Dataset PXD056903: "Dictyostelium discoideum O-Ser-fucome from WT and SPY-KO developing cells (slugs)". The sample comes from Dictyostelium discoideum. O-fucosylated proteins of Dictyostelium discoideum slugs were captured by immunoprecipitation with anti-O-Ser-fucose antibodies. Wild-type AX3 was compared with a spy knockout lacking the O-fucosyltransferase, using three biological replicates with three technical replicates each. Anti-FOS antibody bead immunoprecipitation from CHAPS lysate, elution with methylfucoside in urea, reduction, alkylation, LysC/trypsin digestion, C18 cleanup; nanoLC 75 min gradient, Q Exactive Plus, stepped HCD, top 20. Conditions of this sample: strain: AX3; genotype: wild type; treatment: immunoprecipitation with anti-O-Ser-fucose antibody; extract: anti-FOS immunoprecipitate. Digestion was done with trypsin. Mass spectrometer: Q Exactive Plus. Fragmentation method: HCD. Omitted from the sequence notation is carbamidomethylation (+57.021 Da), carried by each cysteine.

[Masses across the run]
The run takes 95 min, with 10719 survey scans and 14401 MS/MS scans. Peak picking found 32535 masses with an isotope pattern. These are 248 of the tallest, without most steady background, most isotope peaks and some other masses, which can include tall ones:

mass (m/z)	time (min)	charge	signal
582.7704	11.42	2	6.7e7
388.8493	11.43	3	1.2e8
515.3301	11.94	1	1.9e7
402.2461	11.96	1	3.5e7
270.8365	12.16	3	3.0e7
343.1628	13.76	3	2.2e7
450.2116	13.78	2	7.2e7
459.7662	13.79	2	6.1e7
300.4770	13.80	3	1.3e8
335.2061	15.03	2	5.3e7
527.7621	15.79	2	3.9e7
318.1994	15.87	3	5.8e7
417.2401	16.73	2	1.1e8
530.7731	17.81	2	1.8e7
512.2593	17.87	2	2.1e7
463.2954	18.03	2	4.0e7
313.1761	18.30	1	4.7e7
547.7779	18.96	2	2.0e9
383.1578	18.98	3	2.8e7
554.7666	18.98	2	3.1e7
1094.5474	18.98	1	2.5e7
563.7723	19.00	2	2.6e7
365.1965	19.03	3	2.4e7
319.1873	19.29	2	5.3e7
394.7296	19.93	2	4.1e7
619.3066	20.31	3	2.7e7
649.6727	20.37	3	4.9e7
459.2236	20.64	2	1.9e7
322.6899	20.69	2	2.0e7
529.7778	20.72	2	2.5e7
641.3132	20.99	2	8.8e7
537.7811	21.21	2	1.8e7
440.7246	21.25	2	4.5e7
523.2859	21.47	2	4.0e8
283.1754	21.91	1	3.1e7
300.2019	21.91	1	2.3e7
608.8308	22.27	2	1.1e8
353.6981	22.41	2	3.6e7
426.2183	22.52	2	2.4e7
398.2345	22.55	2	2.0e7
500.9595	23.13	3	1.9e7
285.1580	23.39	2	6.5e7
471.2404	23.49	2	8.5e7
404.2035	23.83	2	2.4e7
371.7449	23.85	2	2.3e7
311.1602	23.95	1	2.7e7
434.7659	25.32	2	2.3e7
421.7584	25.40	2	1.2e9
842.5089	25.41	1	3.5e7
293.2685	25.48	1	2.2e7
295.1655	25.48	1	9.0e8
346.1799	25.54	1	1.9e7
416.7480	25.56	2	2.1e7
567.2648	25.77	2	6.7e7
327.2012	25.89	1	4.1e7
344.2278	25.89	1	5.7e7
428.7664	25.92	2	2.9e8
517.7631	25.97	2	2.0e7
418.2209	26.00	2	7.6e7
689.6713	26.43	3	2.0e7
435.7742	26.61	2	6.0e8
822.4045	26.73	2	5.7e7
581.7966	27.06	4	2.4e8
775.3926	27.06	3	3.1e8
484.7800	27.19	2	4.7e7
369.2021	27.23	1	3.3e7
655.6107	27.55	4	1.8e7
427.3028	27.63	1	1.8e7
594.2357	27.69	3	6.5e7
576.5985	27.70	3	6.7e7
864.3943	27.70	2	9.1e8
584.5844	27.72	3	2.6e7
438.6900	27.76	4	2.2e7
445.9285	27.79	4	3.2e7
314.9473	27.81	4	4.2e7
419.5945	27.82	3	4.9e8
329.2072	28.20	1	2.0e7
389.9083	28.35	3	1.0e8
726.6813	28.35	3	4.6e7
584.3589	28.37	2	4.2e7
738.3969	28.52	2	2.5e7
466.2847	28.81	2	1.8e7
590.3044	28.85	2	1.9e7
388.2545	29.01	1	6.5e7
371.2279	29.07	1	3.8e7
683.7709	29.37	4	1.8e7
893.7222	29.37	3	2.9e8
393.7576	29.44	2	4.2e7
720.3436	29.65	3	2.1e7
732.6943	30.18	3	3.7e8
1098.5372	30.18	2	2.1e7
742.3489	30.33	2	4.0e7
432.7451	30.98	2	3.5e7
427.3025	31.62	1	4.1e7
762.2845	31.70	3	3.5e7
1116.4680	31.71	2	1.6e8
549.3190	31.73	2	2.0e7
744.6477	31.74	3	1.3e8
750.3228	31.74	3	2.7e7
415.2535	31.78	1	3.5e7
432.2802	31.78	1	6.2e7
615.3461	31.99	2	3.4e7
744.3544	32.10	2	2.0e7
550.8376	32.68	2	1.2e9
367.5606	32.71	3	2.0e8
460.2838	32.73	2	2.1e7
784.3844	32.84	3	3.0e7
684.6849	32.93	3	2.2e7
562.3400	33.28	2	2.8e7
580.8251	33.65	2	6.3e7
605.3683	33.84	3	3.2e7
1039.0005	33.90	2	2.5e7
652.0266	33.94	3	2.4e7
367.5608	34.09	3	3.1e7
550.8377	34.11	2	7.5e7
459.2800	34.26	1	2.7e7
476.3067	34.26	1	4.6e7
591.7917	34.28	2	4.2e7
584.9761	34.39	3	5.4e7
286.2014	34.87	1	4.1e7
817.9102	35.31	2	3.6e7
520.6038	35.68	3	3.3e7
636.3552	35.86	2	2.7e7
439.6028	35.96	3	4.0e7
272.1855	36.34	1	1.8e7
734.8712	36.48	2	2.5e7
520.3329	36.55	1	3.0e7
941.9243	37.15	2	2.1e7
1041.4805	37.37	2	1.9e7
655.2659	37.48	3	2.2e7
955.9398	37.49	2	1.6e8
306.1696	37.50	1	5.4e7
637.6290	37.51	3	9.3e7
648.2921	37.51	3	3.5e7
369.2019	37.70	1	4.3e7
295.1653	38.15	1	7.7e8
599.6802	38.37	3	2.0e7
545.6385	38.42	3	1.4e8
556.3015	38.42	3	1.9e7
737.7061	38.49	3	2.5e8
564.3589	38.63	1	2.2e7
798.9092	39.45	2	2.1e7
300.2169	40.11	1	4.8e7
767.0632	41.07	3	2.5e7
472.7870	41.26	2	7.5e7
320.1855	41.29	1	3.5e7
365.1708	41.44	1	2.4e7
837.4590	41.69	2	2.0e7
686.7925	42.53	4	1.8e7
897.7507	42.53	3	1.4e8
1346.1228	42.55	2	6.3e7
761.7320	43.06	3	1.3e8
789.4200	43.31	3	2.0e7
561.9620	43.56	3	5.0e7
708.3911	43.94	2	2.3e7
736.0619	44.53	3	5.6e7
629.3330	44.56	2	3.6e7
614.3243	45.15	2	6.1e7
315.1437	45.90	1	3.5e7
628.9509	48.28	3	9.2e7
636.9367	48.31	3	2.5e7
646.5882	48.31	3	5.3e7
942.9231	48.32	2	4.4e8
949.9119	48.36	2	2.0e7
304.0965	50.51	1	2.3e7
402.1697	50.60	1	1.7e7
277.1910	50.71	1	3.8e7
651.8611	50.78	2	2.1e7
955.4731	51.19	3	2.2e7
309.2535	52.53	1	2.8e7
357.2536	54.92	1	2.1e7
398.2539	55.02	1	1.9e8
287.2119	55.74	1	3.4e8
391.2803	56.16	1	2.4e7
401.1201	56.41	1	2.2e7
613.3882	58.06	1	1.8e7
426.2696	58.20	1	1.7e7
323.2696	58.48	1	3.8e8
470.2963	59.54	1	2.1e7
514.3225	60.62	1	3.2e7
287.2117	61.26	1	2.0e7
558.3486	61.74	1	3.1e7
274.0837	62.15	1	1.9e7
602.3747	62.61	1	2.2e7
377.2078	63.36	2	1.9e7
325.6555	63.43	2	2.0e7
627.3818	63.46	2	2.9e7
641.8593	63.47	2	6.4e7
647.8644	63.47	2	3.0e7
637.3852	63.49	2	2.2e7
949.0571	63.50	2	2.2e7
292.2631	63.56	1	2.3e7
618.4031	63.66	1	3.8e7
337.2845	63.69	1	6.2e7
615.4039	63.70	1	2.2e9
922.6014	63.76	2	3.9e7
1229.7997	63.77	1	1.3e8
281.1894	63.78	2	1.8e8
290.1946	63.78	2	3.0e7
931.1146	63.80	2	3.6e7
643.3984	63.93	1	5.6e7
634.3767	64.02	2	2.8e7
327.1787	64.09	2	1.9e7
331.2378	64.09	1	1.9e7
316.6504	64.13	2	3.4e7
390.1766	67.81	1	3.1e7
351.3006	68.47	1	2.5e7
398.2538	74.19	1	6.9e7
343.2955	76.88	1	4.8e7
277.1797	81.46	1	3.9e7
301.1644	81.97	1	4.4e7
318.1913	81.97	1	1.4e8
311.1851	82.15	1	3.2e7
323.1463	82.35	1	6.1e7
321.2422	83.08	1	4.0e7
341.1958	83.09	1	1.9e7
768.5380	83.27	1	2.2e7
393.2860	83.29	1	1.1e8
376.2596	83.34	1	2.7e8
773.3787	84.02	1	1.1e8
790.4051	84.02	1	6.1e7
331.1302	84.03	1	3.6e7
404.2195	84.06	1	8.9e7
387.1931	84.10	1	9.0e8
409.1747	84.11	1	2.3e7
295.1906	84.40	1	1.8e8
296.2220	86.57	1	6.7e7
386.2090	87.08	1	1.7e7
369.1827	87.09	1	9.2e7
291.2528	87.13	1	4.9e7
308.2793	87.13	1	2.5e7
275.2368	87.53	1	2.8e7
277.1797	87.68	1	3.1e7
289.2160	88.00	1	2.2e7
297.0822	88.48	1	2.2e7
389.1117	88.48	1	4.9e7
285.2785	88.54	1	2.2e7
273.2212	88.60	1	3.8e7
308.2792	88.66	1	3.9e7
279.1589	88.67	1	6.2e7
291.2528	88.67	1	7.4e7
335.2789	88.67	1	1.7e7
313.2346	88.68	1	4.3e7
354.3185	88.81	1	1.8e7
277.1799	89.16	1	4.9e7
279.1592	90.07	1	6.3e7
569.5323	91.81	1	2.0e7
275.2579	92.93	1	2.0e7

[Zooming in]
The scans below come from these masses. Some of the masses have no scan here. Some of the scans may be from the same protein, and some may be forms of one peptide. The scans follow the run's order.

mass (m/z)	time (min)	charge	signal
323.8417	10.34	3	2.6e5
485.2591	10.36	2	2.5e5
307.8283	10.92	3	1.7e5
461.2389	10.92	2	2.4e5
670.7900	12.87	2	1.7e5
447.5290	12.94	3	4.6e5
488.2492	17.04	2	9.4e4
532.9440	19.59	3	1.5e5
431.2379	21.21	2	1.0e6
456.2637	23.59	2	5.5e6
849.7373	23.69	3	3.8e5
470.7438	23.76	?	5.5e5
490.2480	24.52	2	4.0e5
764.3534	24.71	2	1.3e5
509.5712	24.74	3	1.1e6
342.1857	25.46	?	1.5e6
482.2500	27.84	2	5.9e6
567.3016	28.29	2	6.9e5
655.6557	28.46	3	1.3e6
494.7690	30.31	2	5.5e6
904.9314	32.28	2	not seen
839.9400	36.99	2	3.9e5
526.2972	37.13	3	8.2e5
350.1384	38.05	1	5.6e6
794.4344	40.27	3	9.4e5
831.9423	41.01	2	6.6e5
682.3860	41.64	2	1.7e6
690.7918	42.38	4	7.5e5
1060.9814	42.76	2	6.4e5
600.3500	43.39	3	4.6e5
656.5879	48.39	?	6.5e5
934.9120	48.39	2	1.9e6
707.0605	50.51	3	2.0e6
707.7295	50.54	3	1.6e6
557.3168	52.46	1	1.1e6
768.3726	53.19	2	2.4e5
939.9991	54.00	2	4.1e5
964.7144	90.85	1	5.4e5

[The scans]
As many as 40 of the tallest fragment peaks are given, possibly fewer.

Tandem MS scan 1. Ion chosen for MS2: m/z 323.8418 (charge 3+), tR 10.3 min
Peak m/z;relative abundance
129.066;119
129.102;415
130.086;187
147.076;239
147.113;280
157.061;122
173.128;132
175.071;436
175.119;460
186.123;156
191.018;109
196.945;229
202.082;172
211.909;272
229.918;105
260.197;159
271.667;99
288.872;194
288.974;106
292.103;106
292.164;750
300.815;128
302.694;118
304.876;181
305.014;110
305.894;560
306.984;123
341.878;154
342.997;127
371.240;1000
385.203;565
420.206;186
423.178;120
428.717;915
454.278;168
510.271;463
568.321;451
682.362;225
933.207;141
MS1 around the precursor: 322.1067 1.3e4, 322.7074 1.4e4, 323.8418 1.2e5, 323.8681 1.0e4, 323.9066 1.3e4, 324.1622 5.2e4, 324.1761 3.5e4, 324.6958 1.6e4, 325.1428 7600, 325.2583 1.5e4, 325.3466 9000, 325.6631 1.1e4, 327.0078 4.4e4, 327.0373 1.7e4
Labelled peaks: 147.113 y1 | 260.197 y2 | 454.278 y4 | 568.321 y5 | 682.362 y6 | 385.203 y7^2 | 428.717 y8^2 | 129.102 y1-H2O | 130.086 y1-NH3 | 420.206 y8-NH3^2 | 173.128 a2 | 423.178 internal NNGH
Proposed peptide: LSSNNGHIK
Probability: 0.99
From: GATA zinc finger domain-containing protein 7 (gtaG, Q55C49)

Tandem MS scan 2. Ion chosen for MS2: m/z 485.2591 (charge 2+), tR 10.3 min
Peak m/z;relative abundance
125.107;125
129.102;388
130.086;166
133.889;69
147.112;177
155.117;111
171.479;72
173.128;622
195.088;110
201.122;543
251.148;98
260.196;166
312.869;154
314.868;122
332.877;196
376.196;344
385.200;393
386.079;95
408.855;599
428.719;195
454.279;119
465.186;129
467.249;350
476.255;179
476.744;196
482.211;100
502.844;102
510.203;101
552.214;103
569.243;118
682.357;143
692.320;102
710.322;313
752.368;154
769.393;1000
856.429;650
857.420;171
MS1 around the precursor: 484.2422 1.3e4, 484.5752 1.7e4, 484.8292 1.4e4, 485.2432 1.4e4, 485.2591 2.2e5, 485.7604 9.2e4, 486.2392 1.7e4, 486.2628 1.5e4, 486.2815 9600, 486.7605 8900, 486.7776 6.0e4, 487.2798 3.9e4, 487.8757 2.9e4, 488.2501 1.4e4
Same neutral mass as scan 1, in a different charge state and at about the same time. The peaks in common include that scan's y1, y2, y4, y6, y7^2 and y8^2.
Labelled peaks: 147.112 y1 | 260.196 y2 | 454.279 y4 | 682.357 y6 | 769.393 y7 | 385.200 y7^2 | 856.429 y8 | 428.719 y8^2 | 201.122 b2 | 710.322 b7 | 129.102 y1-H2O | 130.086 y1-NH3 | 752.368 y7-NH3 | 376.196 y7-H2O^2 | 692.320 b7-H2O | 173.128 a2 | 476.255 p-H2O^2 | 476.744 p-NH3^2 | 195.088 internal GH | 251.148 internal HI
Proposed peptide: LSSNNGHIK
Probability: 0.99
From: GATA zinc finger domain-containing protein 7 (gtaG, Q55C49)

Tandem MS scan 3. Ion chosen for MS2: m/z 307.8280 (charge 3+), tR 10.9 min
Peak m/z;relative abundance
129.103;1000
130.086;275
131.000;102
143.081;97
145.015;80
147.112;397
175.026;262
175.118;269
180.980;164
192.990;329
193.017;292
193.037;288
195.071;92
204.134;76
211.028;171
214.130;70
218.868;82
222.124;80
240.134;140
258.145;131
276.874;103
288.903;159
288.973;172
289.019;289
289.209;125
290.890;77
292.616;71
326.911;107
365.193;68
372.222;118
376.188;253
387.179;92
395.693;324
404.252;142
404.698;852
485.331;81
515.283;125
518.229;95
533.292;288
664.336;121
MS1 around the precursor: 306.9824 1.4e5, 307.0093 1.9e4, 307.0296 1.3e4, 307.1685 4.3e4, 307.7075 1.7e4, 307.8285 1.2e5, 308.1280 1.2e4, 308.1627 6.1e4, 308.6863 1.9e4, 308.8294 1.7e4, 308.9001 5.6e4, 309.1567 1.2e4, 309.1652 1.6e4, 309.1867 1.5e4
Labelled peaks: 147.112 y1 | 404.252 y3 | 533.292 y4 | 664.336 y5 | 376.188 y6^2 | 404.698 y7^2 | 258.145 b3 | 518.229 b5 | 129.103 y1-H2O | 130.086 y1-NH3 | 515.283 y4-H2O | 395.693 y7-H2O^2 | 240.134 b3-H2O
Proposed peptide: LGSMEKEK
Probability: 0.99
From: Nuclear pore complex protein nup54 (nup54, Q55BX5)

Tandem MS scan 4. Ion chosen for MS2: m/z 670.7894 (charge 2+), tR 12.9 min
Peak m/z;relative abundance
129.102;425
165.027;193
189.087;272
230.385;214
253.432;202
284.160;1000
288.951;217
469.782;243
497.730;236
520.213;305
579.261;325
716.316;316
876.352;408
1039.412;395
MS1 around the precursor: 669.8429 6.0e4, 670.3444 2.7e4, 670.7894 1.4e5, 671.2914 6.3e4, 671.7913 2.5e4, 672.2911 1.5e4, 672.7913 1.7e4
Labelled peaks: 579.261 y5 | 716.316 y6 | 1039.412 y8 | 520.213 y8^2 | 189.087 b2 | 876.352 b7 | 129.102 y1-H2O | 284.160 b3-H2O
Proposed peptide: STLYCHNCGTK
Probability: 0.99
From: GATA zinc finger domain-containing protein 7 (gtaG, Q55C49)

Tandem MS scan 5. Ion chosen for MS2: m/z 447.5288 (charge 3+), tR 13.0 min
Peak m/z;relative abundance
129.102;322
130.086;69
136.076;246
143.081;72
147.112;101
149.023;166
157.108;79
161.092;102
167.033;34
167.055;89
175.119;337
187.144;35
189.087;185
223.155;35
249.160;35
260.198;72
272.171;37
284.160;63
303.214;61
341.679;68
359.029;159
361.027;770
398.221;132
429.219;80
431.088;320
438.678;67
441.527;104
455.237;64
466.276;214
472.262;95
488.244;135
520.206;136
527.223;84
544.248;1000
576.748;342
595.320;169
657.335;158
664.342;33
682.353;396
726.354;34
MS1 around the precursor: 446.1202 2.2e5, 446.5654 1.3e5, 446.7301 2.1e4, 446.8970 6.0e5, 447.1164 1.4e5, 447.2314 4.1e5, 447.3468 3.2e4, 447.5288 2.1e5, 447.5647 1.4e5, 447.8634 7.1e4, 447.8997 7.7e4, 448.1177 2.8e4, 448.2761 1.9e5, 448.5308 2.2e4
Labelled peaks: 147.112 y1 | 438.678 y7^2 | 520.206 y8^2 | 576.748 y9^2 | 189.087 b2 | 129.102 y1-H2O | 130.086 y1-NH3 | 284.160 b3-H2O | 161.092 a2 | 441.527 p-H2O^3 | 136.076 immonium Y
Proposed peptide: STLYCHNCGTK
Probability: 0.90
From: GATA zinc finger domain-containing protein 7 (gtaG, Q55C49)
Likely also present: RQSGDISEYKR (3+), giving 175.119 y1 | 303.214 y2 | 429.219 b4 | 466.276 y3 | 544.248 b5 | 595.320 y4 | 682.353 y5

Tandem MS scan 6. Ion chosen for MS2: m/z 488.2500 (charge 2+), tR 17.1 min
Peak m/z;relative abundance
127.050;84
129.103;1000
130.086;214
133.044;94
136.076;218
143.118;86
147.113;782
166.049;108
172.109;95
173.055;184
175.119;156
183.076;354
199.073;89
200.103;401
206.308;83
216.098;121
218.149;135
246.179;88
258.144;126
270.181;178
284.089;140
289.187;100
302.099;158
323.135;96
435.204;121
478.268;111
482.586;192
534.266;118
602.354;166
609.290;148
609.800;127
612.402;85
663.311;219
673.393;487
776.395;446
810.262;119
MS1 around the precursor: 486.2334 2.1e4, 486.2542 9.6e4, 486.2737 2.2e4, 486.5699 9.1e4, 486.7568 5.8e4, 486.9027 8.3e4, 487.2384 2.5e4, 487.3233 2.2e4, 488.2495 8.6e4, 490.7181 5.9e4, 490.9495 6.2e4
Labelled peaks: 147.113 y1 | 435.204 y3 | 534.266 y4 | 663.311 y5 | 776.395 y6 | 200.103 b2 | 129.103 y1-H2O | 130.086 y1-NH3 | 258.144 y2-NH3 | 183.076 b2-NH3 | 172.109 a2 | 133.044 immonium C(cam)
Proposed peptide: AQIEVCQK
Probability: 0.95
From: SH3 domain-containing protein (DDB_G0271812, Q55AN3)

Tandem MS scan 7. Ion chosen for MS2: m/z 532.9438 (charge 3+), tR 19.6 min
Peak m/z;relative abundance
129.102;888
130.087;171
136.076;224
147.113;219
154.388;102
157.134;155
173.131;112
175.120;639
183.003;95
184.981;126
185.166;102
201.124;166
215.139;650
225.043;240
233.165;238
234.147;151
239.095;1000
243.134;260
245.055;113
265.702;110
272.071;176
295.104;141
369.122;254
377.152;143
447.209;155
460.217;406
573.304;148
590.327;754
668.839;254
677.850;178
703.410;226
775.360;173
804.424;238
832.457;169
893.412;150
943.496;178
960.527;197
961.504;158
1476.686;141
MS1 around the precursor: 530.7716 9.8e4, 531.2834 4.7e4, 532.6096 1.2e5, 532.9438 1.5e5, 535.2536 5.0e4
Labelled peaks: 175.120 y1 | 590.327 y5 | 703.410 y6 | 832.457 y7 | 243.134 b2 | 893.412 b7 | 447.209 b7^2 | 573.304 y5-NH3 | 668.839 y11-NH3^2 | 215.139 a2
Proposed peptide: LEQQHQEISQSIR picked at isotope +1
Probability: 0.99
From: SH3 domain-containing protein (DDB_G0271812, Q55AN3)

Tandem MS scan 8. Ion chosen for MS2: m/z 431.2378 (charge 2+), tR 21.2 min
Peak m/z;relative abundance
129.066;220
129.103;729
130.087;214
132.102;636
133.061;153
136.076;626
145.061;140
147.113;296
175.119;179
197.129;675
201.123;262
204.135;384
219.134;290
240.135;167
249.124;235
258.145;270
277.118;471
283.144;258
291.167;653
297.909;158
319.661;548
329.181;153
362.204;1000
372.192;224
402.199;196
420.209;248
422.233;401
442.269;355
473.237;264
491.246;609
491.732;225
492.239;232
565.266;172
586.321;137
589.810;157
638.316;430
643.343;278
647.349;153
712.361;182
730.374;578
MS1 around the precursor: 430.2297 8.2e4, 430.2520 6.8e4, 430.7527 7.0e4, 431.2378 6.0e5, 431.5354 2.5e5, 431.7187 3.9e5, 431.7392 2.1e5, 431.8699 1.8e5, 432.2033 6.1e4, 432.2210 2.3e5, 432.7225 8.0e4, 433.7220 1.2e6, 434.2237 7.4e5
Labelled peaks: 132.102 y1 | 219.134 y2 | 420.209 y5 | 258.145 b2 | 329.181 b3 | 442.269 b4 | 586.321 b6 | 643.343 b7 | 730.374 b8 | 201.123 y2-H2O | 402.199 y5-H2O | 240.135 b2-H2O | 712.361 b8-H2O | 422.233 p-H2O^2
Proposed peptide: KEAIGSGSL
Probability: 0.99
From: Uncharacterized protein (DDB_G0273079, Q556W6)

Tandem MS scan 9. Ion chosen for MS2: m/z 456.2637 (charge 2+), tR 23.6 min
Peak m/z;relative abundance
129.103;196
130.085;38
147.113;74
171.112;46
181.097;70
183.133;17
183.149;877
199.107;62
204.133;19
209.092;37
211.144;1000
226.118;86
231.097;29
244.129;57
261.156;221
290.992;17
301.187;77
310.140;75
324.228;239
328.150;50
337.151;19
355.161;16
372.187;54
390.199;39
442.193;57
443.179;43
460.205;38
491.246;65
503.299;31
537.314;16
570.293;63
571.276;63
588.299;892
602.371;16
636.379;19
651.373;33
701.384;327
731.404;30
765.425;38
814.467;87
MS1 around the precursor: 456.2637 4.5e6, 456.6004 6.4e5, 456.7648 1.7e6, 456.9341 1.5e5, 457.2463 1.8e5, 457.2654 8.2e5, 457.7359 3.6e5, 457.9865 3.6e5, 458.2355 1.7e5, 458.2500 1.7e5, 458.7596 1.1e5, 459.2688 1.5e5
Labelled peaks: 147.113 y1 | 261.156 y2 | 390.199 y3 | 491.246 y4 | 588.299 y5 | 701.384 y6 | 814.467 y7 | 211.144 b2 | 324.228 b3 | 651.373 b6 | 129.103 y1-H2O | 130.085 y1-NH3 | 244.129 y2-NH3 | 372.187 y3-H2O | 570.293 y5-H2O | 571.276 y5-NH3 | 183.149 a2 | 171.112 internal PT-CO | 181.097 internal PT-H2O | 199.107 internal PT | 231.097 internal TE | 310.140 internal PTE-H2O | 328.150 internal PTE | 442.193 internal PTEN
Proposed peptide: PLIPTENK
Probability: 0.99
From: Small ribosomal subunit protein eS10 (rps10, O77082)

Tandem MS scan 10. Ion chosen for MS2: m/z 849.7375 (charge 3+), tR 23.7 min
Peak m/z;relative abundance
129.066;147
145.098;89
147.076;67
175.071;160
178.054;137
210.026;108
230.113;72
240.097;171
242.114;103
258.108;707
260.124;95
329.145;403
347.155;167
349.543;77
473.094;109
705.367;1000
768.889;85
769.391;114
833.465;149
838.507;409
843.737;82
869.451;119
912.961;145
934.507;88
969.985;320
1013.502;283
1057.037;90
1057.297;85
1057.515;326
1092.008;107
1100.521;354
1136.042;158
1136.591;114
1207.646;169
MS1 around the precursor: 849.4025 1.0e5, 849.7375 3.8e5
Labelled peaks: 705.367 y6 | 833.465 y7 | 934.507 y8 | 1136.591 y10 | 1207.646 y11 | 768.889 y14^2 | 969.985 y18^2 | 1013.502 y19^2 | 1100.521 y21^2 | 1136.042 y22^2 | 175.071 b2 | 347.155 b4 | 1092.008 y21-NH3^2 | 258.108 b3-H2O | 329.145 b4-H2O | 147.076 a2 | 843.737 p-NH3^3 | 230.113 internal TQ | 242.114 internal STA-H2O | 260.124 internal STA | 769.391 y14^2 M+1
Proposed peptide: SSTASSSDSSLNNTATTTKPTQFGR picked at isotope +1
Probability: 0.90
From: Pleckstrin domain-containing protein (gxcS, Q54VX2)

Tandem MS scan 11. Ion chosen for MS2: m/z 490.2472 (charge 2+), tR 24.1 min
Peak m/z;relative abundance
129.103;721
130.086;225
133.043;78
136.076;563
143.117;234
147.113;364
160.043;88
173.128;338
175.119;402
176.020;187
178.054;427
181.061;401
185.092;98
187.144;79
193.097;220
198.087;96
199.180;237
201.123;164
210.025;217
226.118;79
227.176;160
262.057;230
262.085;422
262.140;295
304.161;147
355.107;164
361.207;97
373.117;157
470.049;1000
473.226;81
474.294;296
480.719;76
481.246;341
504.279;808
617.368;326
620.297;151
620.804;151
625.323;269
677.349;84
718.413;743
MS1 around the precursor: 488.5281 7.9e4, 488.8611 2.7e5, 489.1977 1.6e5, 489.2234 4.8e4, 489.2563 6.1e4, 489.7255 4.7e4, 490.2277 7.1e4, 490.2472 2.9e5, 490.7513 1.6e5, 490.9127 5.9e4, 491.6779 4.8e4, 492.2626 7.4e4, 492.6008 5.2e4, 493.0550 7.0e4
Labelled peaks: 175.119 y1 | 304.161 y2 | 504.279 y4 | 617.368 y5 | 718.413 y6 | 262.085 b2 | 198.087 b2-CH4SO | 481.246 p-H2O^2
Proposed peptide: NM(ox)TISIER
Probability: 0.99
From: Nuclear pore complex protein nup54 (nup54, Q55BX5)

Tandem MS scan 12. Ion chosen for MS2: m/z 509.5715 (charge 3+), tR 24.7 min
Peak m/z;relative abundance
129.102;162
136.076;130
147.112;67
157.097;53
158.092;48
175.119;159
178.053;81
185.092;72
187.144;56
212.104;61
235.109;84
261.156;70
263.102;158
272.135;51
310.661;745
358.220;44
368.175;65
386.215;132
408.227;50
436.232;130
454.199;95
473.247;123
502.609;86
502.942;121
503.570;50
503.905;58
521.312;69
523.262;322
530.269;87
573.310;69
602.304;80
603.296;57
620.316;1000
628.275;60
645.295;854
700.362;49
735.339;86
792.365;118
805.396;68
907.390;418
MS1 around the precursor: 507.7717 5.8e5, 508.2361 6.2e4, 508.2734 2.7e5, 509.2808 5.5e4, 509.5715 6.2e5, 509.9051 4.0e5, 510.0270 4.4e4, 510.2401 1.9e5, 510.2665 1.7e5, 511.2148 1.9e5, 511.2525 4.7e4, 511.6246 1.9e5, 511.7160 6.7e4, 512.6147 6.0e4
Labelled peaks: 175.119 y1 | 436.232 y3 | 523.262 y4 | 620.316 y5 | 310.661 y5^2 | 735.339 y6 | 368.175 y6^2 | 158.092 b3^2 | 386.215 b4 | 473.247 b5 | 530.269 b6 | 645.295 b7 | 792.365 b8 | 907.390 b9 | 454.199 b9^2 | 272.135 y2-NH3 | 602.304 y5-H2O | 628.275 b7-NH3 | 358.220 a4 | 503.570 p-H2O^3 | 157.097 internal PS-CO | 185.092 internal PS | 235.109 internal SF | 263.102 internal DF | 503.905 p-H2O^3 M+1
Proposed peptide: RTGASGDFDPSFNR
Probability: 0.99
From: Small ribosomal subunit protein eS10 (rps10, O77082)

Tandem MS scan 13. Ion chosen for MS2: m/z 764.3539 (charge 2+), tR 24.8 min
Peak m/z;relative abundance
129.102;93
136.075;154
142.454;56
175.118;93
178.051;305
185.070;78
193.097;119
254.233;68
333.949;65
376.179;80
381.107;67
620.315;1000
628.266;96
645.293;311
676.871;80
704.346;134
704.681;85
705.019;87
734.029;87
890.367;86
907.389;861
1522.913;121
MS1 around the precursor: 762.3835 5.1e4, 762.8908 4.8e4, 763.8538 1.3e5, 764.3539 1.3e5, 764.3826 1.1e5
Labelled peaks: 175.118 y1 | 620.315 y5 | 645.293 b7 | 907.389 b9 | 628.266 b7-NH3 | 890.367 b9-NH3
Proposed peptide: RTGASGDFDPSFNR picked at isotope +1
Probability: 0.60
From: Small ribosomal subunit protein eS10 (rps10, O77082), if the peptide is right

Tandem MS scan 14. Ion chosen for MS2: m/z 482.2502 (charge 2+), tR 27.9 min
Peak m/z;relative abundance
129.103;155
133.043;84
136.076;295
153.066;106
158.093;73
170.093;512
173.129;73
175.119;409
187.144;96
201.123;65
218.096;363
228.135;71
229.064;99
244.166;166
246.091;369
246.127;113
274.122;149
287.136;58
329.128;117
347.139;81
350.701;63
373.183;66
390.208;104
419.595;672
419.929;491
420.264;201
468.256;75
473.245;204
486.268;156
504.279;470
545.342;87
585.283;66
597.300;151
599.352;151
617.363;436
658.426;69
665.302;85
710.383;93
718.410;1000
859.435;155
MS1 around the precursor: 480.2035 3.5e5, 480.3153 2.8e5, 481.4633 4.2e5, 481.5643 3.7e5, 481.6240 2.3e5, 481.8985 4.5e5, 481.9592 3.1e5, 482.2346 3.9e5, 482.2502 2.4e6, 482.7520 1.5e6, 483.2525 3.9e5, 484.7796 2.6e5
Compared with scan 11, the neutral mass is about 15.99 Da lighter. Recurring here: scan 11's y1, y4, y5 and y6. Shifted by that mass: that scan's b2 to 246.091.
Labelled peaks: 175.119 y1 | 504.279 y4 | 617.363 y5 | 718.410 y6 | 246.091 b2 | 347.139 b3 | 158.093 y1-NH3 | 287.136 y2-NH3 | 486.268 y4-H2O | 599.352 y5-H2O | 350.701 y6-H2O^2 | 229.064 b2-NH3 | 329.128 b3-H2O | 218.096 a2 | 473.245 p-H2O^2 | 173.129 internal IS-CO | 201.123 internal IS
Proposed peptide: NMTISIER
Probability: 0.99
From: Nuclear pore complex protein nup54 (nup54, Q55BX5)

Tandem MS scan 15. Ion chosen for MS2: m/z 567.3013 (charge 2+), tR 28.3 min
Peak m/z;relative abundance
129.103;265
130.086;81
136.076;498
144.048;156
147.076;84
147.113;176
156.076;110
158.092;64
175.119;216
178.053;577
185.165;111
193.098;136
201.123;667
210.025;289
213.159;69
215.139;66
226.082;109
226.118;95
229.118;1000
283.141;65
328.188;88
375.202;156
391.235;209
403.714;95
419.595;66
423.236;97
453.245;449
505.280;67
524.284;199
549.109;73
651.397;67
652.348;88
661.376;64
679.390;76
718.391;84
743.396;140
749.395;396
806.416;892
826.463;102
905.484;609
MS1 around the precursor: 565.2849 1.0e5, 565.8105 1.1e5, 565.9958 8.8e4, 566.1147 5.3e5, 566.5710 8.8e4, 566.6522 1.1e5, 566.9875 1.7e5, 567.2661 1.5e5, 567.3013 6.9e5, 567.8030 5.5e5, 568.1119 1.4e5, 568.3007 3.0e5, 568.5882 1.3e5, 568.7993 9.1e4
Labelled peaks: 175.119 y1 | 423.236 y3 | 524.284 y4 | 652.348 y5 | 749.395 y6 | 375.202 y6^2 | 806.416 y7 | 403.714 y7^2 | 905.484 y8 | 453.245 y8^2 | 229.118 b2 | 328.188 b3 | 158.092 y1-NH3 | 201.123 a2 | 226.118 internal PQ | 283.141 internal GPQ
Proposed peptide: VEVGPQTFTR
Probability: 0.99
From: Major vault protein beta (mvpB, P54659) (or a close relative)

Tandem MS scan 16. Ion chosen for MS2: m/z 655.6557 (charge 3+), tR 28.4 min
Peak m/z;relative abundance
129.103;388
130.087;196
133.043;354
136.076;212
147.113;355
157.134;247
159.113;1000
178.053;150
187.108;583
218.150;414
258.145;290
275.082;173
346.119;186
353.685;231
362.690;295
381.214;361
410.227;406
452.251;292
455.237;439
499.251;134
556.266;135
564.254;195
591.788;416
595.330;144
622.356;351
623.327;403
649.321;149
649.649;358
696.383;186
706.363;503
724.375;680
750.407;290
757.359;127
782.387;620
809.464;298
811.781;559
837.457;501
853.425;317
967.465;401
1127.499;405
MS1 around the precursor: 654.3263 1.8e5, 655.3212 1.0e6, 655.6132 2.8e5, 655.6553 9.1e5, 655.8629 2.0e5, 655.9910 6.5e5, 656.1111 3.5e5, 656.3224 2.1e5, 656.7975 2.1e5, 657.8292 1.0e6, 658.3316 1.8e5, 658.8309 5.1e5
Labelled peaks: 147.113 y1 | 218.150 y2 | 381.214 y3 | 452.251 y4 | 622.356 y6 | 782.387 y7 | 853.425 y8 | 967.465 y9 | 1127.499 y10 | 564.254 y10^2 | 455.237 b5 | 623.327 b7 | 724.375 b8 | 362.690 b8^2 | 837.457 b9 | 499.251 b10^2 | 556.266 b11^2 | 591.788 b12^2 | 129.103 y1-H2O | 130.087 y1-NH3 | 706.363 b8-H2O | 353.685 b8-H2O^2 | 410.227 b9-H2O^2 | 595.330 a7 | 696.383 a8 | 809.464 a9 | 649.321 p-H2O^3 | 649.649 p-NH3^3 | 275.082 internal CN | 346.119 internal CNA | 133.043 immonium C(cam) | 136.076 immonium Y
Proposed peptide: RGPSGPATLCNACGLAYAK picked at isotope +1
Probability: 0.99
From: GATA zinc finger domain-containing protein 7 (gtaG, Q55C49)

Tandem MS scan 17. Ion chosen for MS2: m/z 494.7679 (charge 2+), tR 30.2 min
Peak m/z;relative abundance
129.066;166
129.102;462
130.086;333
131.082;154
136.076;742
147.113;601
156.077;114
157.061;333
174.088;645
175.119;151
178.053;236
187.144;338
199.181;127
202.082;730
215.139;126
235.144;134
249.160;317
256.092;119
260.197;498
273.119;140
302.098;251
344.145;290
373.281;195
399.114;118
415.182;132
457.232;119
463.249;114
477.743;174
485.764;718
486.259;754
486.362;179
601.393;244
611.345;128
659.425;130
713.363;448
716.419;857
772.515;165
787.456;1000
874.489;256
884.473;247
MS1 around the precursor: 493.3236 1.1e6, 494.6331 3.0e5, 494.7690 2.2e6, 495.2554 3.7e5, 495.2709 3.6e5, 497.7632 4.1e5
Labelled peaks: 147.113 y1 | 260.197 y2 | 373.281 y3 | 486.362 y4 | 601.393 y5 | 716.419 y6 | 787.456 y7 | 874.489 y8 | 202.082 b2 | 273.119 b3 | 129.102 y1-H2O | 130.086 y1-NH3 | 256.092 b3-NH3 | 174.088 a2 | 485.764 p-H2O^2 | 486.259 p-NH3^2 | 302.098 internal ADD | 344.145 internal DDL | 415.182 internal ADDL | 457.232 internal DDLL
Proposed peptide: NSADDLLLK
Probability: 0.99
From: Uncharacterized protein (DDB_G0273079, Q556W6)

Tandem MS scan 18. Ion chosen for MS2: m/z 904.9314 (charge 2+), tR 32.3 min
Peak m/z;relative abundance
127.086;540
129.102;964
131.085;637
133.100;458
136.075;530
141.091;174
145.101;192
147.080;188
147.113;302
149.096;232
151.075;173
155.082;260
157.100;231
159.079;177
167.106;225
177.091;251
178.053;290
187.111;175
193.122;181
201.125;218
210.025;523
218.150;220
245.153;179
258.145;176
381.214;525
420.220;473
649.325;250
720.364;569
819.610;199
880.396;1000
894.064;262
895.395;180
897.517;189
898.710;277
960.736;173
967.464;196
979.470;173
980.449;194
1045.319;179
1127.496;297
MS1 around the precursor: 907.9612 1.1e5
Labelled peaks: 147.113 y1 | 218.150 y2 | 381.214 y3 | 967.464 y9 | 1127.496 y10 | 155.082 b2 | 129.102 y1-H2O | 201.125 y2-NH3 | 127.086 a2 | 136.075 immonium Y
Proposed peptide: GPSGPATLCNACGLAYAK picked at isotope +1
Probability: 0.75
From: GATA zinc finger domain-containing protein 7 (gtaG, Q55C49), if the peptide is right

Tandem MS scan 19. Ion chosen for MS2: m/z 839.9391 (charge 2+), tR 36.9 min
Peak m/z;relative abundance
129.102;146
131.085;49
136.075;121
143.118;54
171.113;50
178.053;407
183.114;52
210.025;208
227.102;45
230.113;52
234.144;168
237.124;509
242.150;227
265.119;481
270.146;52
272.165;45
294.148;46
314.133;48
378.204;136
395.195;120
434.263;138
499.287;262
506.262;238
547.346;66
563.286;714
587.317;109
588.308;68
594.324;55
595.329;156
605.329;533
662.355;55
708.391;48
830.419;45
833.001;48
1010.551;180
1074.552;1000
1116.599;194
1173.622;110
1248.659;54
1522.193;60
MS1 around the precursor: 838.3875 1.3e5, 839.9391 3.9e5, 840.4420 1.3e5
Labelled peaks: 294.148 y2 | 395.195 y3 | 563.286 y5 | 662.355 y6 | 1074.552 y10 | 1173.622 y11 | 587.317 y11^2 | 265.119 b2 | 378.204 b3 | 506.262 b4 | 605.329 b5 | 1116.599 b10 | 129.102 y1-H2O | 499.287 y5-CH4SO | 1010.551 y10-CH4SO | 588.308 b5-NH3 | 237.124 a2 | 227.102 internal PE | 242.150 internal LQ | 270.146 internal PAT | 314.133 internal PES | 136.075 immonium Y
Proposed peptide: TYLQVPESVVPATM(ox)K
Probability: 0.99
From: Small ribosomal subunit protein eS10 (rps10, O77082)

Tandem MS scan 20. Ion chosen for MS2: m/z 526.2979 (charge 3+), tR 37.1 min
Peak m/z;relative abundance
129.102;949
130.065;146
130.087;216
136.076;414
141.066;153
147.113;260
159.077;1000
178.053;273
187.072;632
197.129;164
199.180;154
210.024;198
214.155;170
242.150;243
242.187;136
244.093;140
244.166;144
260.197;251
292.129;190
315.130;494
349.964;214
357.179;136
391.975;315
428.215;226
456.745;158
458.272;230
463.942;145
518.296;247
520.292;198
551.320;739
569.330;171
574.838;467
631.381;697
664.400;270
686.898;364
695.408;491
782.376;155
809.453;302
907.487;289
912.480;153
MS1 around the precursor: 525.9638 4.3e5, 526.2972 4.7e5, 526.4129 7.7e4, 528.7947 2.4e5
Labelled peaks: 147.113 y1 | 260.197 y2 | 551.320 y4 | 664.400 y5 | 907.487 y7 | 518.296 y8^2 | 574.838 y9^2 | 631.381 y10^2 | 695.408 y11^2 | 463.942 y11^3 | 187.072 b2 | 315.130 b3 | 428.215 b4 | 912.480 b8 | 456.745 b8^2 | 129.102 y1-H2O | 130.087 y1-NH3 | 242.187 y2-H2O | 686.898 y11-NH3^2 | 159.077 a2 | 520.292 p-NH3^3 | 214.155 internal QI-CO | 242.150 internal QI | 244.093 internal NE | 292.129 internal YQ | 357.179 internal NEL | 136.076 immonium Y
Proposed peptide: DAQILKNELYQLK picked at isotope +1
Probability: 0.99
From: Nuclear pore complex protein nup54 (nup54, Q55BX5)

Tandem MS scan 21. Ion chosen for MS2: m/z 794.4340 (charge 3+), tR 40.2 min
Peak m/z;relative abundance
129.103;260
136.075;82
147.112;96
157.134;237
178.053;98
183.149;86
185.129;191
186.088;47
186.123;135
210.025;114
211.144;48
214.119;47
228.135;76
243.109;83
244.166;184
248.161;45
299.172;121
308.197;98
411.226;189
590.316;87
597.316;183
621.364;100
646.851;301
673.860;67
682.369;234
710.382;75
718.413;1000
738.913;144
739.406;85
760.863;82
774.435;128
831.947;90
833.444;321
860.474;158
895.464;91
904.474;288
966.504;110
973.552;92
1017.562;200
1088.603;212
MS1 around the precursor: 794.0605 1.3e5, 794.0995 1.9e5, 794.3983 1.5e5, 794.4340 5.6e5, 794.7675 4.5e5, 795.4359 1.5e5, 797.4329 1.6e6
Labelled peaks: 147.112 y1 | 248.161 y2 | 411.226 y3 | 621.364 y5 | 718.413 y6 | 833.444 y7 | 904.474 y8 | 1017.562 y9 | 1088.603 y10 | 185.129 b2 | 299.172 b3 | 895.464 b9 | 966.504 b10 | 597.316 b12^2 | 646.851 b13^2 | 682.369 b14^2 | 738.913 b15^2 | 774.435 b16^2 | 831.947 b17^2 | 129.103 y1-H2O | 673.860 b14-NH3^2 | 157.134 a2 | 183.149 internal PI-CO | 186.088 internal NA | 186.123 internal GK | 211.144 internal PI | 214.119 internal NV | 228.135 internal LN | 243.109 internal NAG | 308.197 internal PPI | 136.075 immonium Y
Proposed peptide: ALNAGKPQDALNVALADPPIYTK picked at isotope +1
Probability: 0.99
From: Actin-related protein 2/3 complex subunit 5 (arcE, O96626)

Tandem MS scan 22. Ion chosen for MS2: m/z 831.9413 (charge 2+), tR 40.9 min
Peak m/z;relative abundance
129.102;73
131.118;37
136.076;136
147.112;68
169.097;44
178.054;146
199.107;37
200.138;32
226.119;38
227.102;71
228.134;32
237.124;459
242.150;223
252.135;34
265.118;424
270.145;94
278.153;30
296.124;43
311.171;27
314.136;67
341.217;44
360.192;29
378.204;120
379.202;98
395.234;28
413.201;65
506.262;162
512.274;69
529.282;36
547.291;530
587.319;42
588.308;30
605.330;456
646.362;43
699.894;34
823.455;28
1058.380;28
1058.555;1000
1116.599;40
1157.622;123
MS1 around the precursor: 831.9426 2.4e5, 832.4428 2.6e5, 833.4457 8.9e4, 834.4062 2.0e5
Relative to scan 19, this peptide measures about 16.00 Da lighter. Shared peaks include that scan's b2, b3, b4, b5 and b10. Shifted by that mass: scan 19's y2 to 278.153, y3 to 379.202, y5 to 547.291, y6 to 646.362, y10 to 1058.555.
Labelled peaks: 147.112 y1 | 278.153 y2 | 379.202 y3 | 547.291 y5 | 646.362 y6 | 1058.555 y10 | 1157.622 y11 | 699.894 y13^2 | 265.118 b2 | 378.204 b3 | 506.262 b4 | 605.330 b5 | 1116.599 b10 | 129.102 y1-H2O | 529.282 y5-H2O | 360.192 b3-H2O | 587.319 b5-H2O | 588.308 b5-NH3 | 237.124 a2 | 169.097 internal PA | 199.107 internal PE-CO | 200.138 internal QV-CO | 227.102 internal PE | 228.134 internal QV | 242.150 internal LQ | 252.135 internal PAT-H2O | 270.145 internal PAT | 296.124 internal PES-H2O | 314.136 internal PES | 341.217 internal LQV | 413.201 internal VPES | 512.274 internal PESVV | 136.076 immonium Y
Proposed peptide: TYLQVPESVVPATMK
Probability: 0.99
From: Small ribosomal subunit protein eS10 (rps10, O77082)

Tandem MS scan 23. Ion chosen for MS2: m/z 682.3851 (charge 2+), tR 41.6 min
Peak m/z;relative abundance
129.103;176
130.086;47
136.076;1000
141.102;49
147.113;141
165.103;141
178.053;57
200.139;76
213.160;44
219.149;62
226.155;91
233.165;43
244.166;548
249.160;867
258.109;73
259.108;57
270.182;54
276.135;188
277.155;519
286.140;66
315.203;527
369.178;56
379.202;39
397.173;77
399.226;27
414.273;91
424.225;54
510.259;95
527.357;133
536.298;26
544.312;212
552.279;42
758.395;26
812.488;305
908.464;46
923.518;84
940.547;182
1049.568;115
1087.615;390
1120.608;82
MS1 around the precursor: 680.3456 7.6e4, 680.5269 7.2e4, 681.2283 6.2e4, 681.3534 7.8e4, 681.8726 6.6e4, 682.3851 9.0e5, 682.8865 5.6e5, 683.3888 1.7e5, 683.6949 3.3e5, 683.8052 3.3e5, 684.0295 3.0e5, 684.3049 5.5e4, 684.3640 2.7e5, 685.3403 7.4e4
Labelled peaks: 147.113 y1 | 244.166 y2 | 315.203 y3 | 414.273 y4 | 527.357 y5 | 812.488 y8 | 940.547 y9 | 1087.615 y10 | 544.312 y10^2 | 277.155 b2 | 424.225 b3 | 552.279 b4 | 1049.568 b9 | 1120.608 b10 | 129.103 y1-H2O | 130.086 y1-NH3 | 226.155 y2-H2O | 923.518 y9-NH3 | 249.160 a2 | 213.160 internal VL | 258.109 internal QE | 270.182 internal GVL | 276.135 internal FQ | 286.140 internal EGV | 399.226 internal EGVL | 136.076 immonium Y
Proposed peptide: YLFQEGVLVAPK
Probability: 0.99
From: Small ribosomal subunit protein eS10 (rps10, O77082)

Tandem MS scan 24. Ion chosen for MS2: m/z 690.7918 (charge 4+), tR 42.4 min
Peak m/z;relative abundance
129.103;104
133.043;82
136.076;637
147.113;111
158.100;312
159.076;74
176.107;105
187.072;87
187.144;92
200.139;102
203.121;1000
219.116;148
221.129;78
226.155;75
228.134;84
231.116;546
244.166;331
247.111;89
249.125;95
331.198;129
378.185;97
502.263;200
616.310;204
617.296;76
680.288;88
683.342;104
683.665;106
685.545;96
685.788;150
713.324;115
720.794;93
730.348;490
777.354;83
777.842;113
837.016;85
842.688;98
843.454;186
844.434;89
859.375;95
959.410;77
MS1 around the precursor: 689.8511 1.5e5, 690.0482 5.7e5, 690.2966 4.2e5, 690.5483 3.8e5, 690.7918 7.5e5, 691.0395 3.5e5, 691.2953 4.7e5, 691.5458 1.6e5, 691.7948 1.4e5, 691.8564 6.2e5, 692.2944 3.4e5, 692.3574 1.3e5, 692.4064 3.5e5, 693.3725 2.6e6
Labelled peaks: none
Proposed peptide: unidentified

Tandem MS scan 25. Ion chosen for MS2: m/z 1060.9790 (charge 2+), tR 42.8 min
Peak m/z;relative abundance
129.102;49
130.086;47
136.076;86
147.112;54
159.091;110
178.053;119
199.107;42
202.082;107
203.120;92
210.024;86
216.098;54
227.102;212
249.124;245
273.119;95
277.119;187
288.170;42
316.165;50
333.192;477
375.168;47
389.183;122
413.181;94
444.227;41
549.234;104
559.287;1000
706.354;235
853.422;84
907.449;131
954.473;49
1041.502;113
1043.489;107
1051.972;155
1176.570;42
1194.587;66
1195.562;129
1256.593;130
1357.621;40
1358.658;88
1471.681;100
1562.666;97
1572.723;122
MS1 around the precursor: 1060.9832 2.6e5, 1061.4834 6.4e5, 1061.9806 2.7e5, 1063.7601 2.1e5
Labelled peaks: 147.112 y1 | 333.192 y2 | 559.287 y4 | 706.354 y5 | 853.422 y6 | 954.473 y7 | 1041.502 y8 | 1256.593 y10 | 1471.681 y12 | 1572.723 y13 | 277.119 b2 | 549.234 b5 | 1562.666 b14 | 129.102 y1-H2O | 130.086 y1-NH3 | 316.165 y2-NH3 | 444.227 y3-H2O | 249.124 a2 | 1051.972 p-H2O^2 | 199.107 internal PE-CO | 202.082 internal SN | 216.098 internal TN | 227.102 internal PE | 273.119 internal SNA | 413.181 internal PEW | 159.091 immonium W
Proposed peptide: FESNATNTSQSTFFPEWK
Probability: 0.99
From: Uncharacterized protein (DDB_G0273079, Q556W6)

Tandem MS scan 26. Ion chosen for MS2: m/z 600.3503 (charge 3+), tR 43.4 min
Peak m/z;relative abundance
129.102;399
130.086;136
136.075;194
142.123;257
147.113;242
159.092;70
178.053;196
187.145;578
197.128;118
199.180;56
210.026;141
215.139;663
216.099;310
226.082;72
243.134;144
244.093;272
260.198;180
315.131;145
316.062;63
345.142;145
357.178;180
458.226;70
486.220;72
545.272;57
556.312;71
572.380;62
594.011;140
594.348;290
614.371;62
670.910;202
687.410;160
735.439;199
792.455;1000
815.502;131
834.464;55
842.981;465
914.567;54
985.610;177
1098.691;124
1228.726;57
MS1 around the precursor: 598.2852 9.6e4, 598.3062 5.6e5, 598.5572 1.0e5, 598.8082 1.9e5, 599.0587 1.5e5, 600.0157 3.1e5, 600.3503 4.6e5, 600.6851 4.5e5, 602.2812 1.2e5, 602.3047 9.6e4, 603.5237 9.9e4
Labelled peaks: 147.113 y1 | 260.198 y2 | 187.145 y3^2 | 572.380 y5 | 687.410 y6 | 815.502 y7 | 914.567 y8 | 985.610 y9 | 1098.691 y10 | 614.371 y11^2 | 670.910 y12^2 | 735.439 y13^2 | 792.455 y14^2 | 842.981 y15^2 | 215.139 b2 | 458.226 b4 | 129.102 y1-H2O | 130.086 y1-NH3 | 834.464 y15-NH3^2 | 197.128 b2-H2O | 594.011 p-H2O^3 | 594.348 p-NH3^3 | 216.099 internal TN | 226.082 internal NE-H2O | 243.134 internal EL | 244.093 internal NE | 315.131 internal DAQ | 345.142 internal TNE | 357.178 internal NEL | 486.220 internal NELE
Proposed peptide: ITNELEIAVKDAQILK picked at isotope +1
Probability: 0.99
From: Nuclear pore complex protein nup54 (nup54, Q55BX5)

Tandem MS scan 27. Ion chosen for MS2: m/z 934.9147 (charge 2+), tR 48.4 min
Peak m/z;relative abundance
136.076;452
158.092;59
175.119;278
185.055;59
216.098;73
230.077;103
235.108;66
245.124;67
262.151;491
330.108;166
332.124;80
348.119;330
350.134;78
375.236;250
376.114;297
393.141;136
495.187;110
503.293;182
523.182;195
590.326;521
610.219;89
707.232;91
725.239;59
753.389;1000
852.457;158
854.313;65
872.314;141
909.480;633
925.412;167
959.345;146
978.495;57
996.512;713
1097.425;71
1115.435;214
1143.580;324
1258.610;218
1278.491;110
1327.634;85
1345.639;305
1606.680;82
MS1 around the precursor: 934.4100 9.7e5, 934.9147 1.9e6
Labelled peaks: 175.119 y1 | 262.151 y2 | 1115.435 y9 | 1278.491 y10 | 590.326 b5 | 753.389 b6 | 1606.680 b13 | 158.092 y1-NH3 | 245.124 y2-NH3 | 1097.425 y9-H2O | 925.412 p-H2O^2 | 136.076 immonium Y
Proposed peptide: EIHPIYFMEEDSDSR picked at isotope +1
Probability: 0.40
From: Uncharacterized protein (DDB_G0294388, Q54AK2), if the peptide is right

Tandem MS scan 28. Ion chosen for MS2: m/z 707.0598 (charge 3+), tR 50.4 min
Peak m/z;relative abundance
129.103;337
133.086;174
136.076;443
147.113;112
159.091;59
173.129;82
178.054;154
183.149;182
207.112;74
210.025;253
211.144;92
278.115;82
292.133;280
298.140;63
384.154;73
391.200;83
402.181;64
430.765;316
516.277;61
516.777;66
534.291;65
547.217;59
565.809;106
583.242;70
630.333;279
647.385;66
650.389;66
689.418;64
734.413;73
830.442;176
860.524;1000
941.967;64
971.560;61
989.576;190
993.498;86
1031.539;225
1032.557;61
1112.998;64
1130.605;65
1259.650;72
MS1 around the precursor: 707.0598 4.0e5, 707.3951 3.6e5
Labelled peaks: 147.113 y1 | 650.389 y5 | 860.524 y7 | 430.765 y7^2 | 989.576 y8 | 534.291 b4 | 647.385 b5 | 734.413 b6 | 1031.539 b9 | 516.277 b9^2 | 1130.605 b10 | 565.809 b10^2 | 1259.650 b11 | 630.333 b11^2 | 129.103 y1-H2O | 971.560 y8-H2O | 183.149 internal PL-CO | 211.144 internal PL | 278.115 internal YN | 298.140 internal PEA | 391.200 internal LYN | 136.076 immonium Y | 516.777 b9^2 M+1
Proposed peptide: IKYEISPEAVEPLYNLLK
Probability: 0.90
From: Nuclear pore complex protein nup54 (nup54, Q55BX5)

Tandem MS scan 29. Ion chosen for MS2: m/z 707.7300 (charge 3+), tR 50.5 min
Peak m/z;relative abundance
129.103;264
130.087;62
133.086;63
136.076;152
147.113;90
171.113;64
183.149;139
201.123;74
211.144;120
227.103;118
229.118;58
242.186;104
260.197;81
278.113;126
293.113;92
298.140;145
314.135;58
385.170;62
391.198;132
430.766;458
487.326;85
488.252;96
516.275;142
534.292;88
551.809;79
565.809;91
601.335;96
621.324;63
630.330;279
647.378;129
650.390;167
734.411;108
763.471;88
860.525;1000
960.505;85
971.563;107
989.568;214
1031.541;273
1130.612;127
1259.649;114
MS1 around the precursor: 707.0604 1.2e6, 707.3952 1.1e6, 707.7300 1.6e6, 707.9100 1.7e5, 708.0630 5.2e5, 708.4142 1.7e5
Labelled peaks: 147.113 y1 | 260.197 y2 | 487.326 y4 | 650.390 y5 | 763.471 y6 | 860.525 y7 | 430.766 y7^2 | 989.568 y8 | 242.186 b2 | 534.292 b4 | 647.378 b5 | 734.411 b6 | 960.505 b8 | 1031.541 b9 | 516.275 b9^2 | 1130.612 b10 | 565.809 b10^2 | 1259.649 b11 | 630.330 b11^2 | 129.103 y1-H2O | 130.087 y1-NH3 | 971.563 y8-H2O | 621.324 b11-H2O^2 | 171.113 internal AV | 183.149 internal PL-CO | 201.123 internal IS | 211.144 internal PL | 227.103 internal PE | 229.118 internal VE | 278.113 internal YN | 293.113 internal YE | 298.140 internal PEA | 314.135 internal SPE | 385.170 internal SPEA | 391.198 internal LYN | 488.252 internal PLYN | 601.335 internal PLYNL | 136.076 immonium Y
Proposed peptide: IKYEISPEAVEPLYNLLK picked at isotope +2
Probability: 0.99
From: Nuclear pore complex protein nup54 (nup54, Q55BX5)

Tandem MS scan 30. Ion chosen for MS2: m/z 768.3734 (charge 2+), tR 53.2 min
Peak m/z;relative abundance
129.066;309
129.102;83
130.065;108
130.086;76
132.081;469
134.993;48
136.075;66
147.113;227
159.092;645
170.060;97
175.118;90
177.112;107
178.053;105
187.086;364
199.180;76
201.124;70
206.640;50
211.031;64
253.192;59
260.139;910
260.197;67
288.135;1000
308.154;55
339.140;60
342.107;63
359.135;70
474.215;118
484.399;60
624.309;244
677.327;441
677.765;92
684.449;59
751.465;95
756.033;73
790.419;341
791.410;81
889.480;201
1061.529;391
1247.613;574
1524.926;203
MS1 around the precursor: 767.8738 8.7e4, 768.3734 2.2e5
Labelled peaks: 147.113 y1 | 260.197 y2 | 677.327 y6 | 790.419 y7 | 889.480 y8 | 1061.529 y10 | 1247.613 y11 | 624.309 y11^2 | 288.135 b2 | 474.215 b3 | 129.102 y1-H2O | 130.086 y1-NH3 | 260.139 a2 | 359.135 internal WGD | 159.092 immonium W
Proposed peptide: TWWGDVLGNDMLK picked at isotope +1
Probability: 0.99
From: Uncharacterized protein (DDB_G0273079, Q556W6)

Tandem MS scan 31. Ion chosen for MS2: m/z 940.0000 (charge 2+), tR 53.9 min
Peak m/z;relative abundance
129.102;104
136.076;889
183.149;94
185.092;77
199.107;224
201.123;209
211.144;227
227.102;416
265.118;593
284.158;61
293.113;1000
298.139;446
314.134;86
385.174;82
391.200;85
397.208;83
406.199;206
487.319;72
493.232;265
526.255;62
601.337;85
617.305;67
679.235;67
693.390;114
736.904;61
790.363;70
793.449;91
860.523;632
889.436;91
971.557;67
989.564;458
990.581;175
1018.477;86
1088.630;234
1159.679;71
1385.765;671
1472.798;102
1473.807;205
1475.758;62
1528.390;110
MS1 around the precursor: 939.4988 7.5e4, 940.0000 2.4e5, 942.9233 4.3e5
Labelled peaks: 487.319 y4 | 860.523 y7 | 989.564 y8 | 1088.630 y9 | 1159.679 y10 | 1385.765 y12 | 693.390 y12^2 | 1472.798 y13 | 736.904 y13^2 | 793.449 y14^2 | 293.113 b2 | 406.199 b3 | 493.232 b4 | 790.363 b7 | 889.436 b8 | 1018.477 b9 | 129.102 y1-H2O | 971.557 y8-H2O | 265.118 a2 | 183.149 internal PL-CO | 185.092 internal SP | 199.107 internal PE-CO | 201.123 internal IS | 211.144 internal PL | 227.102 internal PE | 298.139 internal PEA | 314.134 internal SPE | 385.174 internal SPEA | 391.200 internal LYN | 397.208 internal PEAV | 526.255 internal PEAVE | 601.337 internal PLYNL | 136.076 immonium Y | 1473.807 y13 M+1
Proposed peptide: YEISPEAVEPLYNLLK picked at isotope +1
Probability: 0.99
From: Nuclear pore complex protein nup54 (nup54, Q55BX5)

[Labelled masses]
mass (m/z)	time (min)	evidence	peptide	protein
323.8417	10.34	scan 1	LSSNNGHIK	gtaG
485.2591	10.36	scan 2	LSSNNGHIK	gtaG
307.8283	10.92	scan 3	LGSMEKEK	nup54
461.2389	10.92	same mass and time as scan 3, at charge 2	LGSMEKEK	nup54
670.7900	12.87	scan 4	STLYCHNCGTK	gtaG
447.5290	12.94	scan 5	STLYCHNCGTK	gtaG
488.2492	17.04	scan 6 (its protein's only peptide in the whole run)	AQIEVCQK	SH3 domain-containing protein (Q55AN3) (rests on one peptide)
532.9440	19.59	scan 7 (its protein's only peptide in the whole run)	LEQQHQEISQSIR picked at isotope +1	SH3 domain-containing protein (Q55AN3) (rests on one peptide)
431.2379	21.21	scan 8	KEAIGSGSL	Uncharacterized protein (Q556W6)
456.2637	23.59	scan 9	PLIPTENK	rps10
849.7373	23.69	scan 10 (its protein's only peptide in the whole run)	SSTASSSDSSLNNTATTTKPTQFGR picked at isotope +1	gxcS (rests on one peptide)
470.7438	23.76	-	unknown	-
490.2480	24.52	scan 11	NM(ox)TISIER	nup54
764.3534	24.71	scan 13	RTGASGDFDPSFNR picked at isotope +1 (uncertain)	rps10, if the peptide is right
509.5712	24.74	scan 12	RTGASGDFDPSFNR	rps10
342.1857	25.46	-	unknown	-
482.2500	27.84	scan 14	NMTISIER	nup54
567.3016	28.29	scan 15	VEVGPQTFTR	mvpB (or a close relative)
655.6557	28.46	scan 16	RGPSGPATLCNACGLAYAK picked at isotope +1	gtaG
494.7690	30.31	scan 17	NSADDLLLK	Uncharacterized protein (Q556W6)
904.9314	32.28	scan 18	GPSGPATLCNACGLAYAK picked at isotope +1 (uncertain)	gtaG, if the peptide is right
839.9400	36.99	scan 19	TYLQVPESVVPATM(ox)K	rps10
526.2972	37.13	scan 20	DAQILKNELYQLK picked at isotope +1	nup54
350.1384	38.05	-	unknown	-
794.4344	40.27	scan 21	ALNAGKPQDALNVALADPPIYTK picked at isotope +1	arcE
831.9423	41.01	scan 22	TYLQVPESVVPATMK	rps10
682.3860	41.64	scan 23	YLFQEGVLVAPK	rps10
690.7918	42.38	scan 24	unknown	-
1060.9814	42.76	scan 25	FESNATNTSQSTFFPEWK	Uncharacterized protein (Q556W6)
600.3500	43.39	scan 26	ITNELEIAVKDAQILK picked at isotope +1	nup54
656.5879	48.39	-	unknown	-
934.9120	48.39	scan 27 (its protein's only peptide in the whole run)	EIHPIYFMEEDSDSR picked at isotope +1 (only a guess)	Uncharacterized protein (Q54AK2), if the peptide is right (rests on one peptide)
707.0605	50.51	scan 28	IKYEISPEAVEPLYNLLK	nup54
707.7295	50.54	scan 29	IKYEISPEAVEPLYNLLK picked at isotope +2	nup54
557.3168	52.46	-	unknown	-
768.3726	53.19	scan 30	TWWGDVLGNDMLK picked at isotope +1	Uncharacterized protein (Q556W6)
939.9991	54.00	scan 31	YEISPEAVEPLYNLLK picked at isotope +1	nup54
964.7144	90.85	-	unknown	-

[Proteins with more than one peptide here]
- Scans 1, 2, 4, 5 and 16: 3 peptides of GATA zinc finger domain-containing protein 7 (gtaG, Q55C49). These scans cover residues 781-789, 838-848 and 855-873 of its 1006 residues. Scan 18 may belong here too.
- Scans 3, 11, 14, 20, 26, 28, 29 and 31: 6 peptides of Nuclear pore complex protein nup54 (nup54, Q55BX5). These scans cover residues 382-438 of its 440 residues.
- Scans 6 and 7: 2 peptides of SH3 domain-containing protein (DDB_G0271812, Q55AN3). These scans cover residues 100-107 and 309-321 of its 471 residues.
- Scans 8, 17, 25 and 30: 4 peptides of Uncharacterized protein (DDB_G0273079, Q556W6). These scans cover residues 23-35, 78-95, 102-110 and 116-124 of its 124 residues.
- Scans 9, 12, 19, 22 and 23: 4 peptides of Small ribosomal subunit protein eS10 (rps10, O77082). These scans cover residues 2-9, 15-26, 80-94 and 111-124 of its 154 residues. Scan 13 may belong here too.